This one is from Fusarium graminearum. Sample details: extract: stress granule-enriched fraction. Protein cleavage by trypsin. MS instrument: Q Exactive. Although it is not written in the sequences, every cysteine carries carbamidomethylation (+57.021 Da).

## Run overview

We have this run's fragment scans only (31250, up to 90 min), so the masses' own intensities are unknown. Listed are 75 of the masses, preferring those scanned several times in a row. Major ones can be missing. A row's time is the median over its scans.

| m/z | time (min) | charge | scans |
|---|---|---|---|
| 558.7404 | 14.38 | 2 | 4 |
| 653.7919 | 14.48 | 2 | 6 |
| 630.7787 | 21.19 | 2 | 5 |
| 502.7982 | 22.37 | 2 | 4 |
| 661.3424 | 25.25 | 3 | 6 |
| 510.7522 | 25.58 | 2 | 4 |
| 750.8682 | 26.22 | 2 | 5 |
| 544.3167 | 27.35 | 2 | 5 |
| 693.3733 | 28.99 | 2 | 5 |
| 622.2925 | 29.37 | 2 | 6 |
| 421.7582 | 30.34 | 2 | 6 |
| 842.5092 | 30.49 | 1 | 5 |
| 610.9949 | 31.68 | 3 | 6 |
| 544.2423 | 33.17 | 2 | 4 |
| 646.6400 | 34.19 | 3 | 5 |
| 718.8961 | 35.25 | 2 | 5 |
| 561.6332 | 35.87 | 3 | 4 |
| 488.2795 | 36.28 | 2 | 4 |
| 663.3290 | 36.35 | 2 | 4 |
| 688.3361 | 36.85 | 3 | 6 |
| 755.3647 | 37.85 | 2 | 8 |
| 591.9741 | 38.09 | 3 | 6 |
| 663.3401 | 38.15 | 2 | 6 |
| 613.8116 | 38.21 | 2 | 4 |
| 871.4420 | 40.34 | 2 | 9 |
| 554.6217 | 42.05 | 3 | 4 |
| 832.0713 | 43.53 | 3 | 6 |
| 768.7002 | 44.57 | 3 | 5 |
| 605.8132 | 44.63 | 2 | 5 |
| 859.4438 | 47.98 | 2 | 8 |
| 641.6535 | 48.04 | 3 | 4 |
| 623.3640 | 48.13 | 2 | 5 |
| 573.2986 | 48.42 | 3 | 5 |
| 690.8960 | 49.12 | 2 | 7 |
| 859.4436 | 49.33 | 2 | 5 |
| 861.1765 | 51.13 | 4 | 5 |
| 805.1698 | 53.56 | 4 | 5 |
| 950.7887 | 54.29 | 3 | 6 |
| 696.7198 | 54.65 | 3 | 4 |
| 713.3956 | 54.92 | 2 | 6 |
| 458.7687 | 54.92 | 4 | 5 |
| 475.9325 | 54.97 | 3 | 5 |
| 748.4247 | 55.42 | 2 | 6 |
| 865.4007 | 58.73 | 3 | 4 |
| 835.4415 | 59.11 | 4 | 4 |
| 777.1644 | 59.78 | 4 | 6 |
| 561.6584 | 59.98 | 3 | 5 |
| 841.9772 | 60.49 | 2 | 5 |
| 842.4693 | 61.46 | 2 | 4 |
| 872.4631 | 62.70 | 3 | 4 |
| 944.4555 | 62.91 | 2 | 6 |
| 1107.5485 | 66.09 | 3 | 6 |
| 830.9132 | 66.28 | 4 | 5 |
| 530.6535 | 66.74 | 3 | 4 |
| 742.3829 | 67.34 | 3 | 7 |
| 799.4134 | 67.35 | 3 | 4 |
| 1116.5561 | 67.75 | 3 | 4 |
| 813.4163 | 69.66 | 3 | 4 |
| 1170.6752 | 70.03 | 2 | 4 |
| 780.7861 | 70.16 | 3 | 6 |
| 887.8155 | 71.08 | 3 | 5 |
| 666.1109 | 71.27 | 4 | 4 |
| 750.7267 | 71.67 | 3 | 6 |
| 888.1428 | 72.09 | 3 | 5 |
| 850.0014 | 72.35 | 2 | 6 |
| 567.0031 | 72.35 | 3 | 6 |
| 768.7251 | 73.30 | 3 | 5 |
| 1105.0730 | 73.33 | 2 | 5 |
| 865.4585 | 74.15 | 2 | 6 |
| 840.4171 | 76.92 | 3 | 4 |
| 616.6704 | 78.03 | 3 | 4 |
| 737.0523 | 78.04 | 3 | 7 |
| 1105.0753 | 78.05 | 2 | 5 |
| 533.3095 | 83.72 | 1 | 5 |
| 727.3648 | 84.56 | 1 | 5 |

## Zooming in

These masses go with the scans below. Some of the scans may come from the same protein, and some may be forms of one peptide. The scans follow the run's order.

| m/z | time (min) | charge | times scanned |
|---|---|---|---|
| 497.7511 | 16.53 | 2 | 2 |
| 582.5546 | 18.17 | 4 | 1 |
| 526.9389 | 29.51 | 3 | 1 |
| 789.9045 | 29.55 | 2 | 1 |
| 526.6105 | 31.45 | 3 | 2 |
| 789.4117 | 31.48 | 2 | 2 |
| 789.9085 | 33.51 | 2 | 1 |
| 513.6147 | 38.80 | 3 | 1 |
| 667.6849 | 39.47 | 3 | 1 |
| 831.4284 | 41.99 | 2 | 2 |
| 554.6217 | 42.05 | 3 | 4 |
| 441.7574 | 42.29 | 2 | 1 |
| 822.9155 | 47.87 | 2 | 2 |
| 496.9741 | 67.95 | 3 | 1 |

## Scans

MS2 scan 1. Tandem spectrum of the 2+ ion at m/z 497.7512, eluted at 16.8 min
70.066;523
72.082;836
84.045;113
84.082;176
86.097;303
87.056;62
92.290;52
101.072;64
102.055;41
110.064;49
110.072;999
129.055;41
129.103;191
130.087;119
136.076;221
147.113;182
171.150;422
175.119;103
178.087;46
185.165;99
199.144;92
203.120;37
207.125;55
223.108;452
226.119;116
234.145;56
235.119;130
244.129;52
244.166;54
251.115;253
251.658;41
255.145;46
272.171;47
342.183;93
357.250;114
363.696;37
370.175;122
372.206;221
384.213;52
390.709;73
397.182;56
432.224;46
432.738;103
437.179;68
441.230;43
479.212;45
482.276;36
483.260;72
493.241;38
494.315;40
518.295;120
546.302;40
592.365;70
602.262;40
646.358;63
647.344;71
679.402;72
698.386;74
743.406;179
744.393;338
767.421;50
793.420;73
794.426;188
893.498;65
Peptide call: EAFSKQER, 0.45; SYPQGNISK picked at isotope +1, 0.20
The evidence is split between these peptides.
From: Chromosome 1, complete genome (FG10556.1, I1S1F5, Gibberella zeae), if the peptide is right
Explained peaks, assuming the first:
794.426: y(6)
84.082: imm K-NH3
84.045: imm E-H2O
175.119: y(1)
647.344: y(5)
101.072: imm Q
432.224: y(3)
102.055: a(1)

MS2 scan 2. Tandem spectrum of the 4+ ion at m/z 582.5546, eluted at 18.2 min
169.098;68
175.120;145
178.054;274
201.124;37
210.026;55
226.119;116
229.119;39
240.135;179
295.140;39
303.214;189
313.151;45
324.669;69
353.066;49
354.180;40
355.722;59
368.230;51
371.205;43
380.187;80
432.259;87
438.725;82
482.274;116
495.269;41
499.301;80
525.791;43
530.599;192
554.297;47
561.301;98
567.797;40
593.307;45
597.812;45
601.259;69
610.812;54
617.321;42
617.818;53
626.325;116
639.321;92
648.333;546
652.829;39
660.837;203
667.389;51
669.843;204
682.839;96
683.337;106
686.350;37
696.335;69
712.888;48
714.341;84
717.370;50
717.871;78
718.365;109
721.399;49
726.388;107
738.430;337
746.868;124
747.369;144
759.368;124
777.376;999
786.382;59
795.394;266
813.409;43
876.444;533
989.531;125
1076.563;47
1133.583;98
Peptide call: KQNKPAAPGASGSGSLVESEEKR, 0.99
From: Sm protein B (FUG_LOCUS257804, A0A4E9DYE1, Gibberella zeae)
Explained peaks:
777.376: y(6)
648.333: y(5)
876.444: y(7)
738.430: b(7)
795.394: y(16)^2+
669.843: b(15)^2+
660.837: b(15)-H2O^2+
530.599: y(16)^3+
303.214: y(2)
240.135: b(2)-NH3
175.120: y(1)
747.369: y(15)^2+ iso1
989.531: y(8)
759.368: y(6)-H2O
746.868: y(15)^2+
626.325: b(14)^2+
482.274: b(10)^2+
226.119: int(APG)
726.388: b(16)^2+
683.337: y(13)^2+ iso1
1133.583: y(10)
561.301: y(4)
682.839: y(13)^2+
639.321: y(12)^2+
432.259: y(3)
438.725: y(7)^2+
380.187: y(6)-H2O^2+
499.301: b(4)
717.871: b(16)-NH3^2+
324.669: y(5)^2+
169.098: int(PA)
786.382: y(16)-H2O^2+
610.812: y(11)^2+
617.818: b(14)-NH3^2+
368.230: int(KPAA)
667.389: b(6)
721.399: b(7)-NH3
554.297: b(12)^2+
1076.563: y(9)
313.151: int(PGAS)
597.812: b(13)^2+
525.791: b(11)^2+
371.205: b(3)
617.321: b(14)-H2O^2+
495.269: y(8)^2+
354.180: b(3)-NH3
229.119: int(VE)
201.124: int(SL)

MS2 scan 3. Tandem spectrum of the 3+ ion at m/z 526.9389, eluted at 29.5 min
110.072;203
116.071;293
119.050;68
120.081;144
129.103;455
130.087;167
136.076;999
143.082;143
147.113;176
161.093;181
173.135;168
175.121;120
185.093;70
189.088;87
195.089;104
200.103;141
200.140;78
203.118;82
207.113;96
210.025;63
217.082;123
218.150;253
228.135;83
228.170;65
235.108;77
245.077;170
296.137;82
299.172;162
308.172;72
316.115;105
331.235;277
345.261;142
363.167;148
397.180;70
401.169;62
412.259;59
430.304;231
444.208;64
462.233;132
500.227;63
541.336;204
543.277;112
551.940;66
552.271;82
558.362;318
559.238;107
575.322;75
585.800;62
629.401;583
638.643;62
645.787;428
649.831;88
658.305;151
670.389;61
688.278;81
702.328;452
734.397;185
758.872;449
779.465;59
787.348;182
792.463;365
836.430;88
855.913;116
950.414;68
Peptide call: VKDEAN[+0.9840]EYAQVLAK, 0.98
From: 40S ribosomal protein S6 (FUG_LOCUS541992, A0A4U9F5B6, Gibberella zeae)
Explained peaks:
136.076: imm Y
629.401: y(6)
129.103: y(1)-H2O
792.463: y(7)
558.362: y(5)
331.235: y(3)
218.150: y(2)
430.304: y(4)
541.336: y(5)-NH3
787.348: b(7)
147.113: y(1)
130.087: y(1)-NH3
299.172: int(AQV)
658.305: b(6)
363.167: int(YAQ)
462.233: int(YAQV)
543.277: b(5)
316.115: int(DEA)
200.140: y(2)-H2O
950.414: b(8)
228.170: b(2)
444.208: int(KDEA)
412.259: int(AQVL)

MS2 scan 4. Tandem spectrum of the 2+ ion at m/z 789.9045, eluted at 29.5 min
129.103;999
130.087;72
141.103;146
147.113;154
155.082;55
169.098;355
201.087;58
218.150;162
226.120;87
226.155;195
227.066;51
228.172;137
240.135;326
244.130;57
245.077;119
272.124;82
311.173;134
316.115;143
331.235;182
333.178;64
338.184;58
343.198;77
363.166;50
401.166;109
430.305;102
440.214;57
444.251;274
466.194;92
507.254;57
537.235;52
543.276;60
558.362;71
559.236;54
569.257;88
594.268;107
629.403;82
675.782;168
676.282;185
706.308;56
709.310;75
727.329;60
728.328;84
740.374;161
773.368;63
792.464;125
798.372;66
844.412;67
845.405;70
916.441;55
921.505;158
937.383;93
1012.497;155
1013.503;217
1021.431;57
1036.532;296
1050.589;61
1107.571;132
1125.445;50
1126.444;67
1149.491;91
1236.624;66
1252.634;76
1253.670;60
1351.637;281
Same neutral mass as scan 3, in a different charge state and at about the same time. Shared peaks include scan 3's b(5), y(1), y(2), y(3), y(4), y(5), y(6) and y(7).
Peptide call: VKDEAN[+0.9840]EYAQVLAK, 0.99
From: 40S ribosomal protein S6 (FUG_LOCUS541992, A0A4U9F5B6, Gibberella zeae)
Explained peaks:
129.103: y(1)-H2O
1036.532: y(9)
1351.637: y(12)
331.235: y(3)
218.150: y(2)
740.374: y(13)^2+
921.505: y(8)
147.113: y(1)
316.115: int(DEA)
228.172: b(2)
1107.571: y(10)
792.464: y(7)
430.305: y(4)
1149.491: b(10)
629.403: y(6)
343.198: b(3)
130.087: y(1)-NH3
558.362: y(5)
1236.624: y(11)
543.276: b(5)
363.166: int(YAQ)

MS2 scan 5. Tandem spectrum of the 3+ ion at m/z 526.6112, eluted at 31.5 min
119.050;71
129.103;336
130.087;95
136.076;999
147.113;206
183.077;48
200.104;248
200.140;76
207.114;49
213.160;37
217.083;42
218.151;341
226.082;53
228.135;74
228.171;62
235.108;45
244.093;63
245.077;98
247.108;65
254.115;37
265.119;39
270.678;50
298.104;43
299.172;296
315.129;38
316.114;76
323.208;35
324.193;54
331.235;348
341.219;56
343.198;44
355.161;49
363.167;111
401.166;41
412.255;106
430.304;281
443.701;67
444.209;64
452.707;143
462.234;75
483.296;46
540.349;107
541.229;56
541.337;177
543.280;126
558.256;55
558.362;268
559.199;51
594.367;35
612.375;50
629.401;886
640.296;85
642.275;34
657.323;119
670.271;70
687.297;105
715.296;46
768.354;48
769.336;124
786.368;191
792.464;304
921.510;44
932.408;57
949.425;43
Compared with scan 4, the neutral mass is about 0.98 Da lighter. Recurring here: scan 4's y(1), y(2), y(3), y(4), y(5), y(6), y(7) and y(8).
Peptide call: VKDEANEYAQVLAK, 0.99
From: 40S ribosomal protein S6 (FUG_LOCUS541992, A0A4U9F5B6, Gibberella zeae)
Explained peaks:
136.076: imm Y
629.401: y(6)
331.235: y(3)
218.151: y(2)
129.103: y(1)-H2O
792.464: y(7)
299.172: int(AQV)
430.304: y(4)
558.362: y(5)
200.104: int(AQ)
147.113: y(1)
786.368: b(7)
541.337: y(5)-NH3
543.280: b(5)
769.336: b(7)-NH3
657.323: b(6)
363.167: int(YAQ)
412.255: int(AQVL)
245.077: int(DE)
130.087: y(1)-NH3
640.296: b(6)-NH3
200.140: y(2)-H2O
316.114: int(DEA)
462.234: int(YAQV)
228.135: int(QV)
444.209: int(KDEA)
244.093: int(NE)
228.171: b(2)
932.408: b(8)-NH3
341.219: int(QVL)
226.082: int(NE-H2O)
612.375: y(6)-NH3
207.114: int(YA-CO)
768.354: b(7)-H2O
235.108: int(YA)
921.510: y(8)
343.198: b(3)
298.104: int(DEA-H2O)
949.425: b(8)
217.083: int(DE-CO)
315.129: int(EAN)
213.160: int(VL)

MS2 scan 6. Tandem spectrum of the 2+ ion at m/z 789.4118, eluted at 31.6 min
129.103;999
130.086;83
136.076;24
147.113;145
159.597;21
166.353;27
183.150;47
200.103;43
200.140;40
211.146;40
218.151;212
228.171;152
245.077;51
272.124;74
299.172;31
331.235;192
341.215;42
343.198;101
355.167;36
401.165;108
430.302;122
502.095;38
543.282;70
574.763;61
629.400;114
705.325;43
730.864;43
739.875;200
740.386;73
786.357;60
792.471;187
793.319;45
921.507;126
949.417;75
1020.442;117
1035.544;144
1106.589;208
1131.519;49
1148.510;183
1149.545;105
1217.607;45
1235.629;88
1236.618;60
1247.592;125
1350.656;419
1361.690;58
Same neutral mass as scan 5, in a different charge state and at about the same time. Recurring here: scan 5's b(8), y(1), y(2), y(3), y(4), y(6), y(7) and y(8).
Peptide call: VKDEANEYAQVLAK, 0.99
From: 40S ribosomal protein S6 (FUG_LOCUS541992, A0A4U9F5B6, Gibberella zeae)
Explained peaks:
129.103: y(1)-H2O
1350.656: y(12)
218.151: y(2)
1106.589: y(10)
739.875: y(13)^2+
331.235: y(3)
792.471: y(7)
1148.510: b(10)
228.171: b(2)
147.113: y(1)
1035.544: y(9)
921.507: y(8)
1247.592: b(11)
430.302: y(4)
629.400: y(6)
343.198: b(3)
1235.629: y(11)
130.086: y(1)-NH3
949.417: b(8)
543.282: b(5)
574.763: b(10)^2+
786.357: b(7)
245.077: int(DE)
1217.607: y(11)-H2O
730.864: y(13)-H2O^2+
200.103: int(AQ)
211.146: b(2)-NH3
200.140: y(2)-H2O
299.172: int(AQV)
136.076: imm Y

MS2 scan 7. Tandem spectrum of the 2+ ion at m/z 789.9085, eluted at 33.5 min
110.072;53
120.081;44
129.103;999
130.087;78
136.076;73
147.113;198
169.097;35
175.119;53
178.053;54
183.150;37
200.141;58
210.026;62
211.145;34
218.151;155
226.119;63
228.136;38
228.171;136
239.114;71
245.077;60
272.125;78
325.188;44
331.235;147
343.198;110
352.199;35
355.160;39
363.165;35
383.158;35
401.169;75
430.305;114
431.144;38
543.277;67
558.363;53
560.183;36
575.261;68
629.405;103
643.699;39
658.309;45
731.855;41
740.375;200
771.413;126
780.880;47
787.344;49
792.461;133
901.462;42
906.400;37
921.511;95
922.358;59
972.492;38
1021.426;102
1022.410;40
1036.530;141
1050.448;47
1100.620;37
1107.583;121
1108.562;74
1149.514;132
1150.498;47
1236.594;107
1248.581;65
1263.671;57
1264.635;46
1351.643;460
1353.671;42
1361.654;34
The same neutral mass as scan 3, at another charge, but 4 min later. Recurring here: scan 3's b(7), y(1), y(2), y(3), y(4), y(5), y(6) and y(7).
Peptide call: VKDEAN[+0.9840]EYAQVLAK, 0.90
From: 40S ribosomal protein S6 (FUG_LOCUS541992, A0A4U9F5B6, Gibberella zeae)
Explained peaks:
129.103: y(1)-H2O
1351.643: y(12)
740.375: y(13)^2+
147.113: y(1)
218.151: y(2)
331.235: y(3)
1036.530: y(9)
228.171: b(2)
792.461: y(7)
1149.514: b(10)
1107.583: y(10)
430.305: y(4)
343.198: b(3)
1236.594: y(11)
629.405: y(6)
921.511: y(8)
130.087: y(1)-NH3
136.076: imm Y
575.261: b(10)^2+
543.277: b(5)
1248.581: b(11)
245.077: int(DE)
200.141: y(2)-H2O
558.363: y(5)
787.344: b(7)
658.309: b(6)
325.188: b(3)-H2O
731.855: y(13)-NH3^2+
431.144: int(DEAN[+0.9840])
228.136: int(QV)
363.165: int(YAQ)
211.145: b(2)-NH3
1361.654: b(12)

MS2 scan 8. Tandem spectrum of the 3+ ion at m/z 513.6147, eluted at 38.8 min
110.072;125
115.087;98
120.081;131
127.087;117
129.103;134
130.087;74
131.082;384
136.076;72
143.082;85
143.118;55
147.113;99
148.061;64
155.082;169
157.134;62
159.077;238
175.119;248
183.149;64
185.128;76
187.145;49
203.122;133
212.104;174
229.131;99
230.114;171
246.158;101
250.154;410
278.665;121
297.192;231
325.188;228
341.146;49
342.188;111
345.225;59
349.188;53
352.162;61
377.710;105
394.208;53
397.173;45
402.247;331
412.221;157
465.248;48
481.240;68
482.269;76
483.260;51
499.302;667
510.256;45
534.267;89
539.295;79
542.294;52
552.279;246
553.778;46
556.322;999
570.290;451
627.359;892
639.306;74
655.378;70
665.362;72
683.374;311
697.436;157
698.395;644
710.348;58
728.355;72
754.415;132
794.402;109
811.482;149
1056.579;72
Peptide call: SAPGGISSALAAGPGVAR, 0.99
From: Sm protein B (FUG_LOCUS257804, A0A4E9DYE1, Gibberella zeae)
Explained peaks:
556.322: y(6)
627.359: y(7)
499.302: y(5)
698.395: y(8)
570.290: b(7)
250.154: y(5)^2+
131.082: a(2)
402.247: y(4)
175.119: y(1)
552.279: b(7)-H2O
159.077: b(2)
325.188: int(PGGI)
212.104: int(PGG)
155.082: int(PG)
412.221: int(PGGIS)
811.482: y(9)
278.665: y(6)^2+
127.087: int(PG-CO)
246.158: y(2)
229.131: y(2)-NH3
115.087: int(AA-CO)
143.082: int(AA)
539.295: y(6)-NH3
482.269: y(5)-NH3
185.128: int(AL)
639.306: b(8)-H2O
728.355: b(9)
1056.579: y(12)
157.134: int(AL-CO)
352.162: b(5)-H2O
345.225: y(3)
710.348: b(9)-H2O
542.294: a(7)
483.260: b(6)
465.248: b(6)-H2O

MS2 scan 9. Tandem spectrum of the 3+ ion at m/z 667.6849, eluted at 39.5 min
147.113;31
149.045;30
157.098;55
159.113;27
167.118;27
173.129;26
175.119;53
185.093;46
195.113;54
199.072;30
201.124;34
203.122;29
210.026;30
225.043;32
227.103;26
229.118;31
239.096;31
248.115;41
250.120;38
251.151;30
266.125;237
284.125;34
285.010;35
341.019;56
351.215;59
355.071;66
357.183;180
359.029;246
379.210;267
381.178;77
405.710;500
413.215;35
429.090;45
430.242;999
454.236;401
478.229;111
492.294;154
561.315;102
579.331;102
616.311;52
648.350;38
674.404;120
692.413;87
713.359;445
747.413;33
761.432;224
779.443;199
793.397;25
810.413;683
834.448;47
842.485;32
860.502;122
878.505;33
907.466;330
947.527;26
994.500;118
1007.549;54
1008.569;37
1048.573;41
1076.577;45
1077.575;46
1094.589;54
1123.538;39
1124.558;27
Peptide call: GAHIISLSVESPPPADPSAR, 0.99
From: Sm protein B (FUG_LOCUS257804, A0A4E9DYE1, Gibberella zeae)
Explained peaks:
430.242: y(4)
810.413: y(8)
405.710: y(8)^2+
713.359: y(7)
454.236: y(9)^2+
907.466: y(9)
379.210: b(4)
266.125: b(3)
761.432: b(8)-H2O
779.443: b(8)
357.183: y(7)^2+
492.294: b(5)
860.502: b(9)-H2O
674.404: b(7)-H2O
994.500: y(10)
478.229: int(PPPAD)
579.331: b(6)
561.315: b(6)-H2O
692.413: b(7)
381.178: int(PPAD)
351.215: a(4)
157.098: int(SP-CO)
1007.549: b(10)
195.113: int(PP)
1094.589: b(11)
175.119: y(1)
616.311: y(6)
1077.575: b(11)-H2O iso1
185.093: int(SP)
1076.577: b(11)-H2O
248.115: b(3)-H2O
1123.538: y(11)
413.215: y(4)-NH3
201.124: int(IS)
284.125: int(PAD)
878.505: b(9)
229.118: int(VE)
251.151: int(HI)
167.118: int(PP-CO)
173.129: int(IS-CO)

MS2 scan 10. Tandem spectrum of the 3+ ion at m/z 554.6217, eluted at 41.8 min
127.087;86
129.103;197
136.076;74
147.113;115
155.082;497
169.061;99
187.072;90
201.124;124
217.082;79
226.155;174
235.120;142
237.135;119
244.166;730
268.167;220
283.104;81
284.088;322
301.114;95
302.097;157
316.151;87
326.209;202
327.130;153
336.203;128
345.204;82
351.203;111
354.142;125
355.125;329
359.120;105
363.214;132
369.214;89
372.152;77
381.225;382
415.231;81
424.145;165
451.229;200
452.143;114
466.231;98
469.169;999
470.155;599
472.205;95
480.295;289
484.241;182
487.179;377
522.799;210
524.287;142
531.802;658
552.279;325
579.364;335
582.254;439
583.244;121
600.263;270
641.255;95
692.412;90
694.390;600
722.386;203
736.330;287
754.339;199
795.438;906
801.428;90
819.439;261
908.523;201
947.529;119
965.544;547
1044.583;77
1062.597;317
Peptide call: QGDADIPGLTDVVHPK, 0.99
From: 40S ribosomal protein S6 (FUG_LOCUS541992, A0A4U9F5B6, Gibberella zeae)
Explained peaks:
469.169: b(5)-H2O
795.438: y(7)
244.166: y(2)
531.802: y(10)^2+
694.390: y(6)
470.155: b(5)-NH3
965.544: y(9)
155.082: int(PG)
582.254: b(6)-H2O
381.225: y(3)
487.179: b(5)
579.364: y(5)
355.125: b(4)-NH3
284.088: b(3)-NH3
1062.597: y(10)
480.295: y(4)
736.330: b(8)-H2O
600.263: b(6)
268.167: int(IPG)
522.799: y(10)-H2O^2+
908.523: y(8)
451.229: int(DVVH)
754.339: b(8)
129.103: y(1)-H2O
484.241: int(PGLTD)
226.155: y(2)-H2O
302.097: int(DAD)
235.120: int(HP)
363.214: y(3)-H2O
336.203: int(VVH)
354.142: b(4)-H2O
237.135: int(VH)
947.529: y(9)-H2O
147.113: y(1)
359.120: int(GDAD)
169.061: b(2)-NH3
301.114: b(3)
187.072: int(DA)
369.214: int(PGLT)
316.151: int(TDV)
127.087: int(PG-CO)
283.104: b(3)-H2O
217.082: int(TD)
1044.583: y(10)-H2O
372.152: b(4)

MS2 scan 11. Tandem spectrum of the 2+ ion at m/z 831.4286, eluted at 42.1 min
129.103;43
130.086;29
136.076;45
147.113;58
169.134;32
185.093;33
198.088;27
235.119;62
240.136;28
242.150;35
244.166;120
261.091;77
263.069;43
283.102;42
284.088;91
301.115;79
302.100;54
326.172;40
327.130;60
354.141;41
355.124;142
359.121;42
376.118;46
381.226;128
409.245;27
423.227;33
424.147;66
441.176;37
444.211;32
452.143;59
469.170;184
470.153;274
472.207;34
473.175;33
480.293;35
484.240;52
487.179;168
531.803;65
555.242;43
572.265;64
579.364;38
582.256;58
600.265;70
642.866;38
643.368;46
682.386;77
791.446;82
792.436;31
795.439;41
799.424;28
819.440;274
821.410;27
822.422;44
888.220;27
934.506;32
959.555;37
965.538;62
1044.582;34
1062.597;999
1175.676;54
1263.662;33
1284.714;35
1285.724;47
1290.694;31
The same neutral mass as scan 10, at another charge and at about the same time. Recurring here: that scan's y(2), y(3), y(4), y(5), y(7), y(9), y(10) and y(10)^2+.
Peptide call: QGDADIPGLTDVVHPK, 0.99
From: 40S ribosomal protein S6 (FUG_LOCUS541992, A0A4U9F5B6, Gibberella zeae)
Explained peaks:
1062.597: y(10)
470.153: b(5)-NH3
469.170: b(5)-H2O
487.179: b(5)
355.124: b(4)-NH3
381.226: y(3)
244.166: y(2)
284.088: b(3)-NH3
301.115: b(3)
600.265: b(6)
531.803: y(10)^2+
572.265: a(6)
235.119: int(HP)
965.538: y(9)
147.113: y(1)
582.256: b(6)-H2O
1175.676: y(11)
302.100: int(DAD)
484.240: int(PGLTD)
822.422: prec-H2O^2+
129.103: y(1)-H2O
283.102: b(3)-H2O
359.121: int(GDAD)
795.439: y(7)
354.141: b(4)-H2O
326.172: int(DIP)
579.364: y(5)
480.293: y(4)
1044.582: y(10)-H2O
130.086: y(1)-NH3

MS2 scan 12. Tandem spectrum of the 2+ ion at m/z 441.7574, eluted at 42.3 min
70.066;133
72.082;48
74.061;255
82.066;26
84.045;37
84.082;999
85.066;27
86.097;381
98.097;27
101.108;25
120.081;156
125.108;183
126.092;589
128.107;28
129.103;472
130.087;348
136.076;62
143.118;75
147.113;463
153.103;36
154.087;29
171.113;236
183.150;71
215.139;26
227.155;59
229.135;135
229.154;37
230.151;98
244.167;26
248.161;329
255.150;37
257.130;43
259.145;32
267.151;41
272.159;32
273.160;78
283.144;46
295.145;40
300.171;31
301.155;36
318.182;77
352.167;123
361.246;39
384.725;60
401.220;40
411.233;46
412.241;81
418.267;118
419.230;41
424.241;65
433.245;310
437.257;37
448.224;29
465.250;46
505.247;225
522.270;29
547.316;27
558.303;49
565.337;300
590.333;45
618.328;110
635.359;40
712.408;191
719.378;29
Peptide call: [+42.0106]-KFFGLTK, 0.90
From: 40S ribosomal protein S6 (FUG_LOCUS541992, A0A4U9F5B6, Gibberella zeae)
Explained peaks:
84.082: imm K-NH3
129.103: y(1)-H2O
147.113: y(1)
86.097: imm L/I
130.087: y(1)-NH3
248.161: y(2)
433.245: prec-NH3^2+
565.337: y(5)
74.061: imm T
171.113: b(1)
505.247: b(4)-NH3
712.408: y(6)
120.081: imm F
352.167: int(FFG)
418.267: y(4)
618.328: b(5)-NH3
230.151: y(2)-H2O
318.182: b(2)
143.118: a(1)
465.250: b(3)
267.151: int(FF-CO)
419.230: int(FGLT)
295.145: int(FF)
635.359: b(5)
361.246: y(3)
437.257: a(3)
301.155: b(2)-NH3
272.159: int(GLT)
300.171: b(2)-H2O
522.270: b(4)
448.224: b(3)-NH3
719.378: b(6)-NH3
215.139: int(LT)
101.108: imm K

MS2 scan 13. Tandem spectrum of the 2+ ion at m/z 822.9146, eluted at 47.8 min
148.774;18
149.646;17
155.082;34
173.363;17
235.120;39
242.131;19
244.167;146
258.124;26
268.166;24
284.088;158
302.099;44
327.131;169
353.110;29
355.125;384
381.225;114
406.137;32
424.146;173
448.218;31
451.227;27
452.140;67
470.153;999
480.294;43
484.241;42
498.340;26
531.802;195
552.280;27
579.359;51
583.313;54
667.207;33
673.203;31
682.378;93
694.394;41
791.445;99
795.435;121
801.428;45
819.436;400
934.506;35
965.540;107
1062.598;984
Compared with scan 11, the neutral mass is about 17.03 Da lighter. Recurring here: scan 11's y(2), y(3), y(4), y(5), y(7), y(9), y(10) and y(10)^2+. Moved by the same mass: scan 11's b(3) to 284.088, b(5) to 470.153.
Peptide call: [-17.0265]-QGDADIPGLTDVVHPK, 0.99
From: 40S ribosomal protein S6 (FUG_LOCUS541992, A0A4U9F5B6, Gibberella zeae)
Explained peaks:
470.153: b(5)
1062.598: y(10)
355.125: b(4)
531.802: y(10)^2+
327.131: a(4)
284.088: b(3)
244.167: y(2)
795.435: y(7)
381.225: y(3)
965.540: y(9)
452.140: b(5)-H2O
583.313: int(PGLTDV)
579.359: y(5)
302.099: int(DAD)
480.294: y(4)
484.241: int(PGLTD)
694.394: y(6)
235.120: int(HP)
155.082: int(PG)
268.166: int(IPG)

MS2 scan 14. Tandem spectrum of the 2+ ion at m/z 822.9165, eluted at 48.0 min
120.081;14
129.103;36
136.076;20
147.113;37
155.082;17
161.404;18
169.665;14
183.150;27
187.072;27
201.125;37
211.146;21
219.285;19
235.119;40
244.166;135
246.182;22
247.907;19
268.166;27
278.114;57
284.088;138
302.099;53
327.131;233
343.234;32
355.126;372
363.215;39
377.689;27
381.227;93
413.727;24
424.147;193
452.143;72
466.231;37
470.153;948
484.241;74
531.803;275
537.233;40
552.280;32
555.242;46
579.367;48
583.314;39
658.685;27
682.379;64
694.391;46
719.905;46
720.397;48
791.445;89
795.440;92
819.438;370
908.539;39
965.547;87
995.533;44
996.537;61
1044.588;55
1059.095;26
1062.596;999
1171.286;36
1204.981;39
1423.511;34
The same precursor as scan 13 and at about the same time. Shared peaks include that scan's y(2), y(3), y(5), y(6), y(7), y(9), y(10) and y(10)^2+.
Peptide call: [-17.0265]-QGDADIPGLTDVVHPK, 0.99
From: 40S ribosomal protein S6 (FUG_LOCUS541992, A0A4U9F5B6, Gibberella zeae)
Explained peaks:
1062.596: y(10)
470.153: b(5)
355.126: b(4)
531.803: y(10)^2+
327.131: a(4)
284.088: b(3)
244.166: y(2)
381.227: y(3)
795.440: y(7)
965.547: y(9)
484.241: int(PGLTD)
452.143: b(5)-H2O
1044.588: y(10)-H2O
302.099: int(DAD)
579.367: y(5)
694.391: y(6)
235.119: int(HP)
583.314: int(PGLTDV)
363.215: y(3)-H2O
147.113: y(1)
129.103: y(1)-H2O
183.150: int(IP-CO)
187.072: int(DA)
268.166: int(IPG)
211.146: int(IP)
155.082: int(PG)

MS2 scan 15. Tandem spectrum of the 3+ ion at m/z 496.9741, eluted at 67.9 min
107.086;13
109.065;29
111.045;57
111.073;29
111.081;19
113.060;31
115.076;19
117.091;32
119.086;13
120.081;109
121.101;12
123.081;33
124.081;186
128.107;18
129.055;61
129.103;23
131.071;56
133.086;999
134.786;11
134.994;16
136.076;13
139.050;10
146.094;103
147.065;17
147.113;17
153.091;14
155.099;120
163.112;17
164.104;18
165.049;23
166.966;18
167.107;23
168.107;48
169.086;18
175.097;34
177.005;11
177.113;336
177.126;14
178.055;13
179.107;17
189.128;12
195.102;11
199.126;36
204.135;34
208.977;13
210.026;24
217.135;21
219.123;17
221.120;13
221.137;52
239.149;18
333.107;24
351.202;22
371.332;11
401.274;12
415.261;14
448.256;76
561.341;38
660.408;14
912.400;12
Peptide call: none found

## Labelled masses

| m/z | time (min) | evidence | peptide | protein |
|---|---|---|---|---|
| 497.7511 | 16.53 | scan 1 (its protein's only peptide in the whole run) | EAFSKQER (only a guess) | Chromosome 1, complete genome (I1S1F5), if the peptide is right (rests on one peptide) |
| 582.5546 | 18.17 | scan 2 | KQNKPAAPGASGSGSLVESEEKR | Sm protein B (A0A4E9DYE1) |
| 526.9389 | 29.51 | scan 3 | VKDEAN[+0.9840]EYAQVLAK | 40S ribosomal protein S6 (A0A4U9F5B6) |
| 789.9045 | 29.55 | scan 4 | VKDEAN[+0.9840]EYAQVLAK | 40S ribosomal protein S6 (A0A4U9F5B6) |
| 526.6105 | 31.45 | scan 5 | VKDEANEYAQVLAK | 40S ribosomal protein S6 (A0A4U9F5B6) |
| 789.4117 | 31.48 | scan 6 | VKDEANEYAQVLAK | 40S ribosomal protein S6 (A0A4U9F5B6) |
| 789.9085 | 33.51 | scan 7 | VKDEAN[+0.9840]EYAQVLAK | 40S ribosomal protein S6 (A0A4U9F5B6) |
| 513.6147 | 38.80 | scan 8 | SAPGGISSALAAGPGVAR | Sm protein B (A0A4E9DYE1) |
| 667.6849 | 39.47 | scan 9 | GAHIISLSVESPPPADPSAR | Sm protein B (A0A4E9DYE1) |
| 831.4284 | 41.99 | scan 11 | QGDADIPGLTDVVHPK | 40S ribosomal protein S6 (A0A4U9F5B6) |
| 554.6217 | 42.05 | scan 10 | QGDADIPGLTDVVHPK | 40S ribosomal protein S6 (A0A4U9F5B6) |
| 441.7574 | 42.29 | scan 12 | [+42.0106]-KFFGLTK | 40S ribosomal protein S6 (A0A4U9F5B6) |
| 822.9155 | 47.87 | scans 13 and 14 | [-17.0265]-QGDADIPGLTDVVHPK | 40S ribosomal protein S6 (A0A4U9F5B6) |
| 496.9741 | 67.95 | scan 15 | not assigned | - |

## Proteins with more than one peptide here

- Scans 2, 8 and 9: 3 peptides of Sm protein B (FUG_LOCUS257804, A0A4E9DYE1, Gibberella zeae). These scans cover residues 93-115, 124-143 and 147-164 of its 250 residues.
- Scans 3, 4, 5, 6, 7, 10, 11, 12, 13 and 14: 3 peptides of 40S ribosomal protein S6 (FUG_LOCUS541992, A0A4U9F5B6, Gibberella zeae). These scans cover residues 116-131, 143-149 and 204-217 of its 239 residues.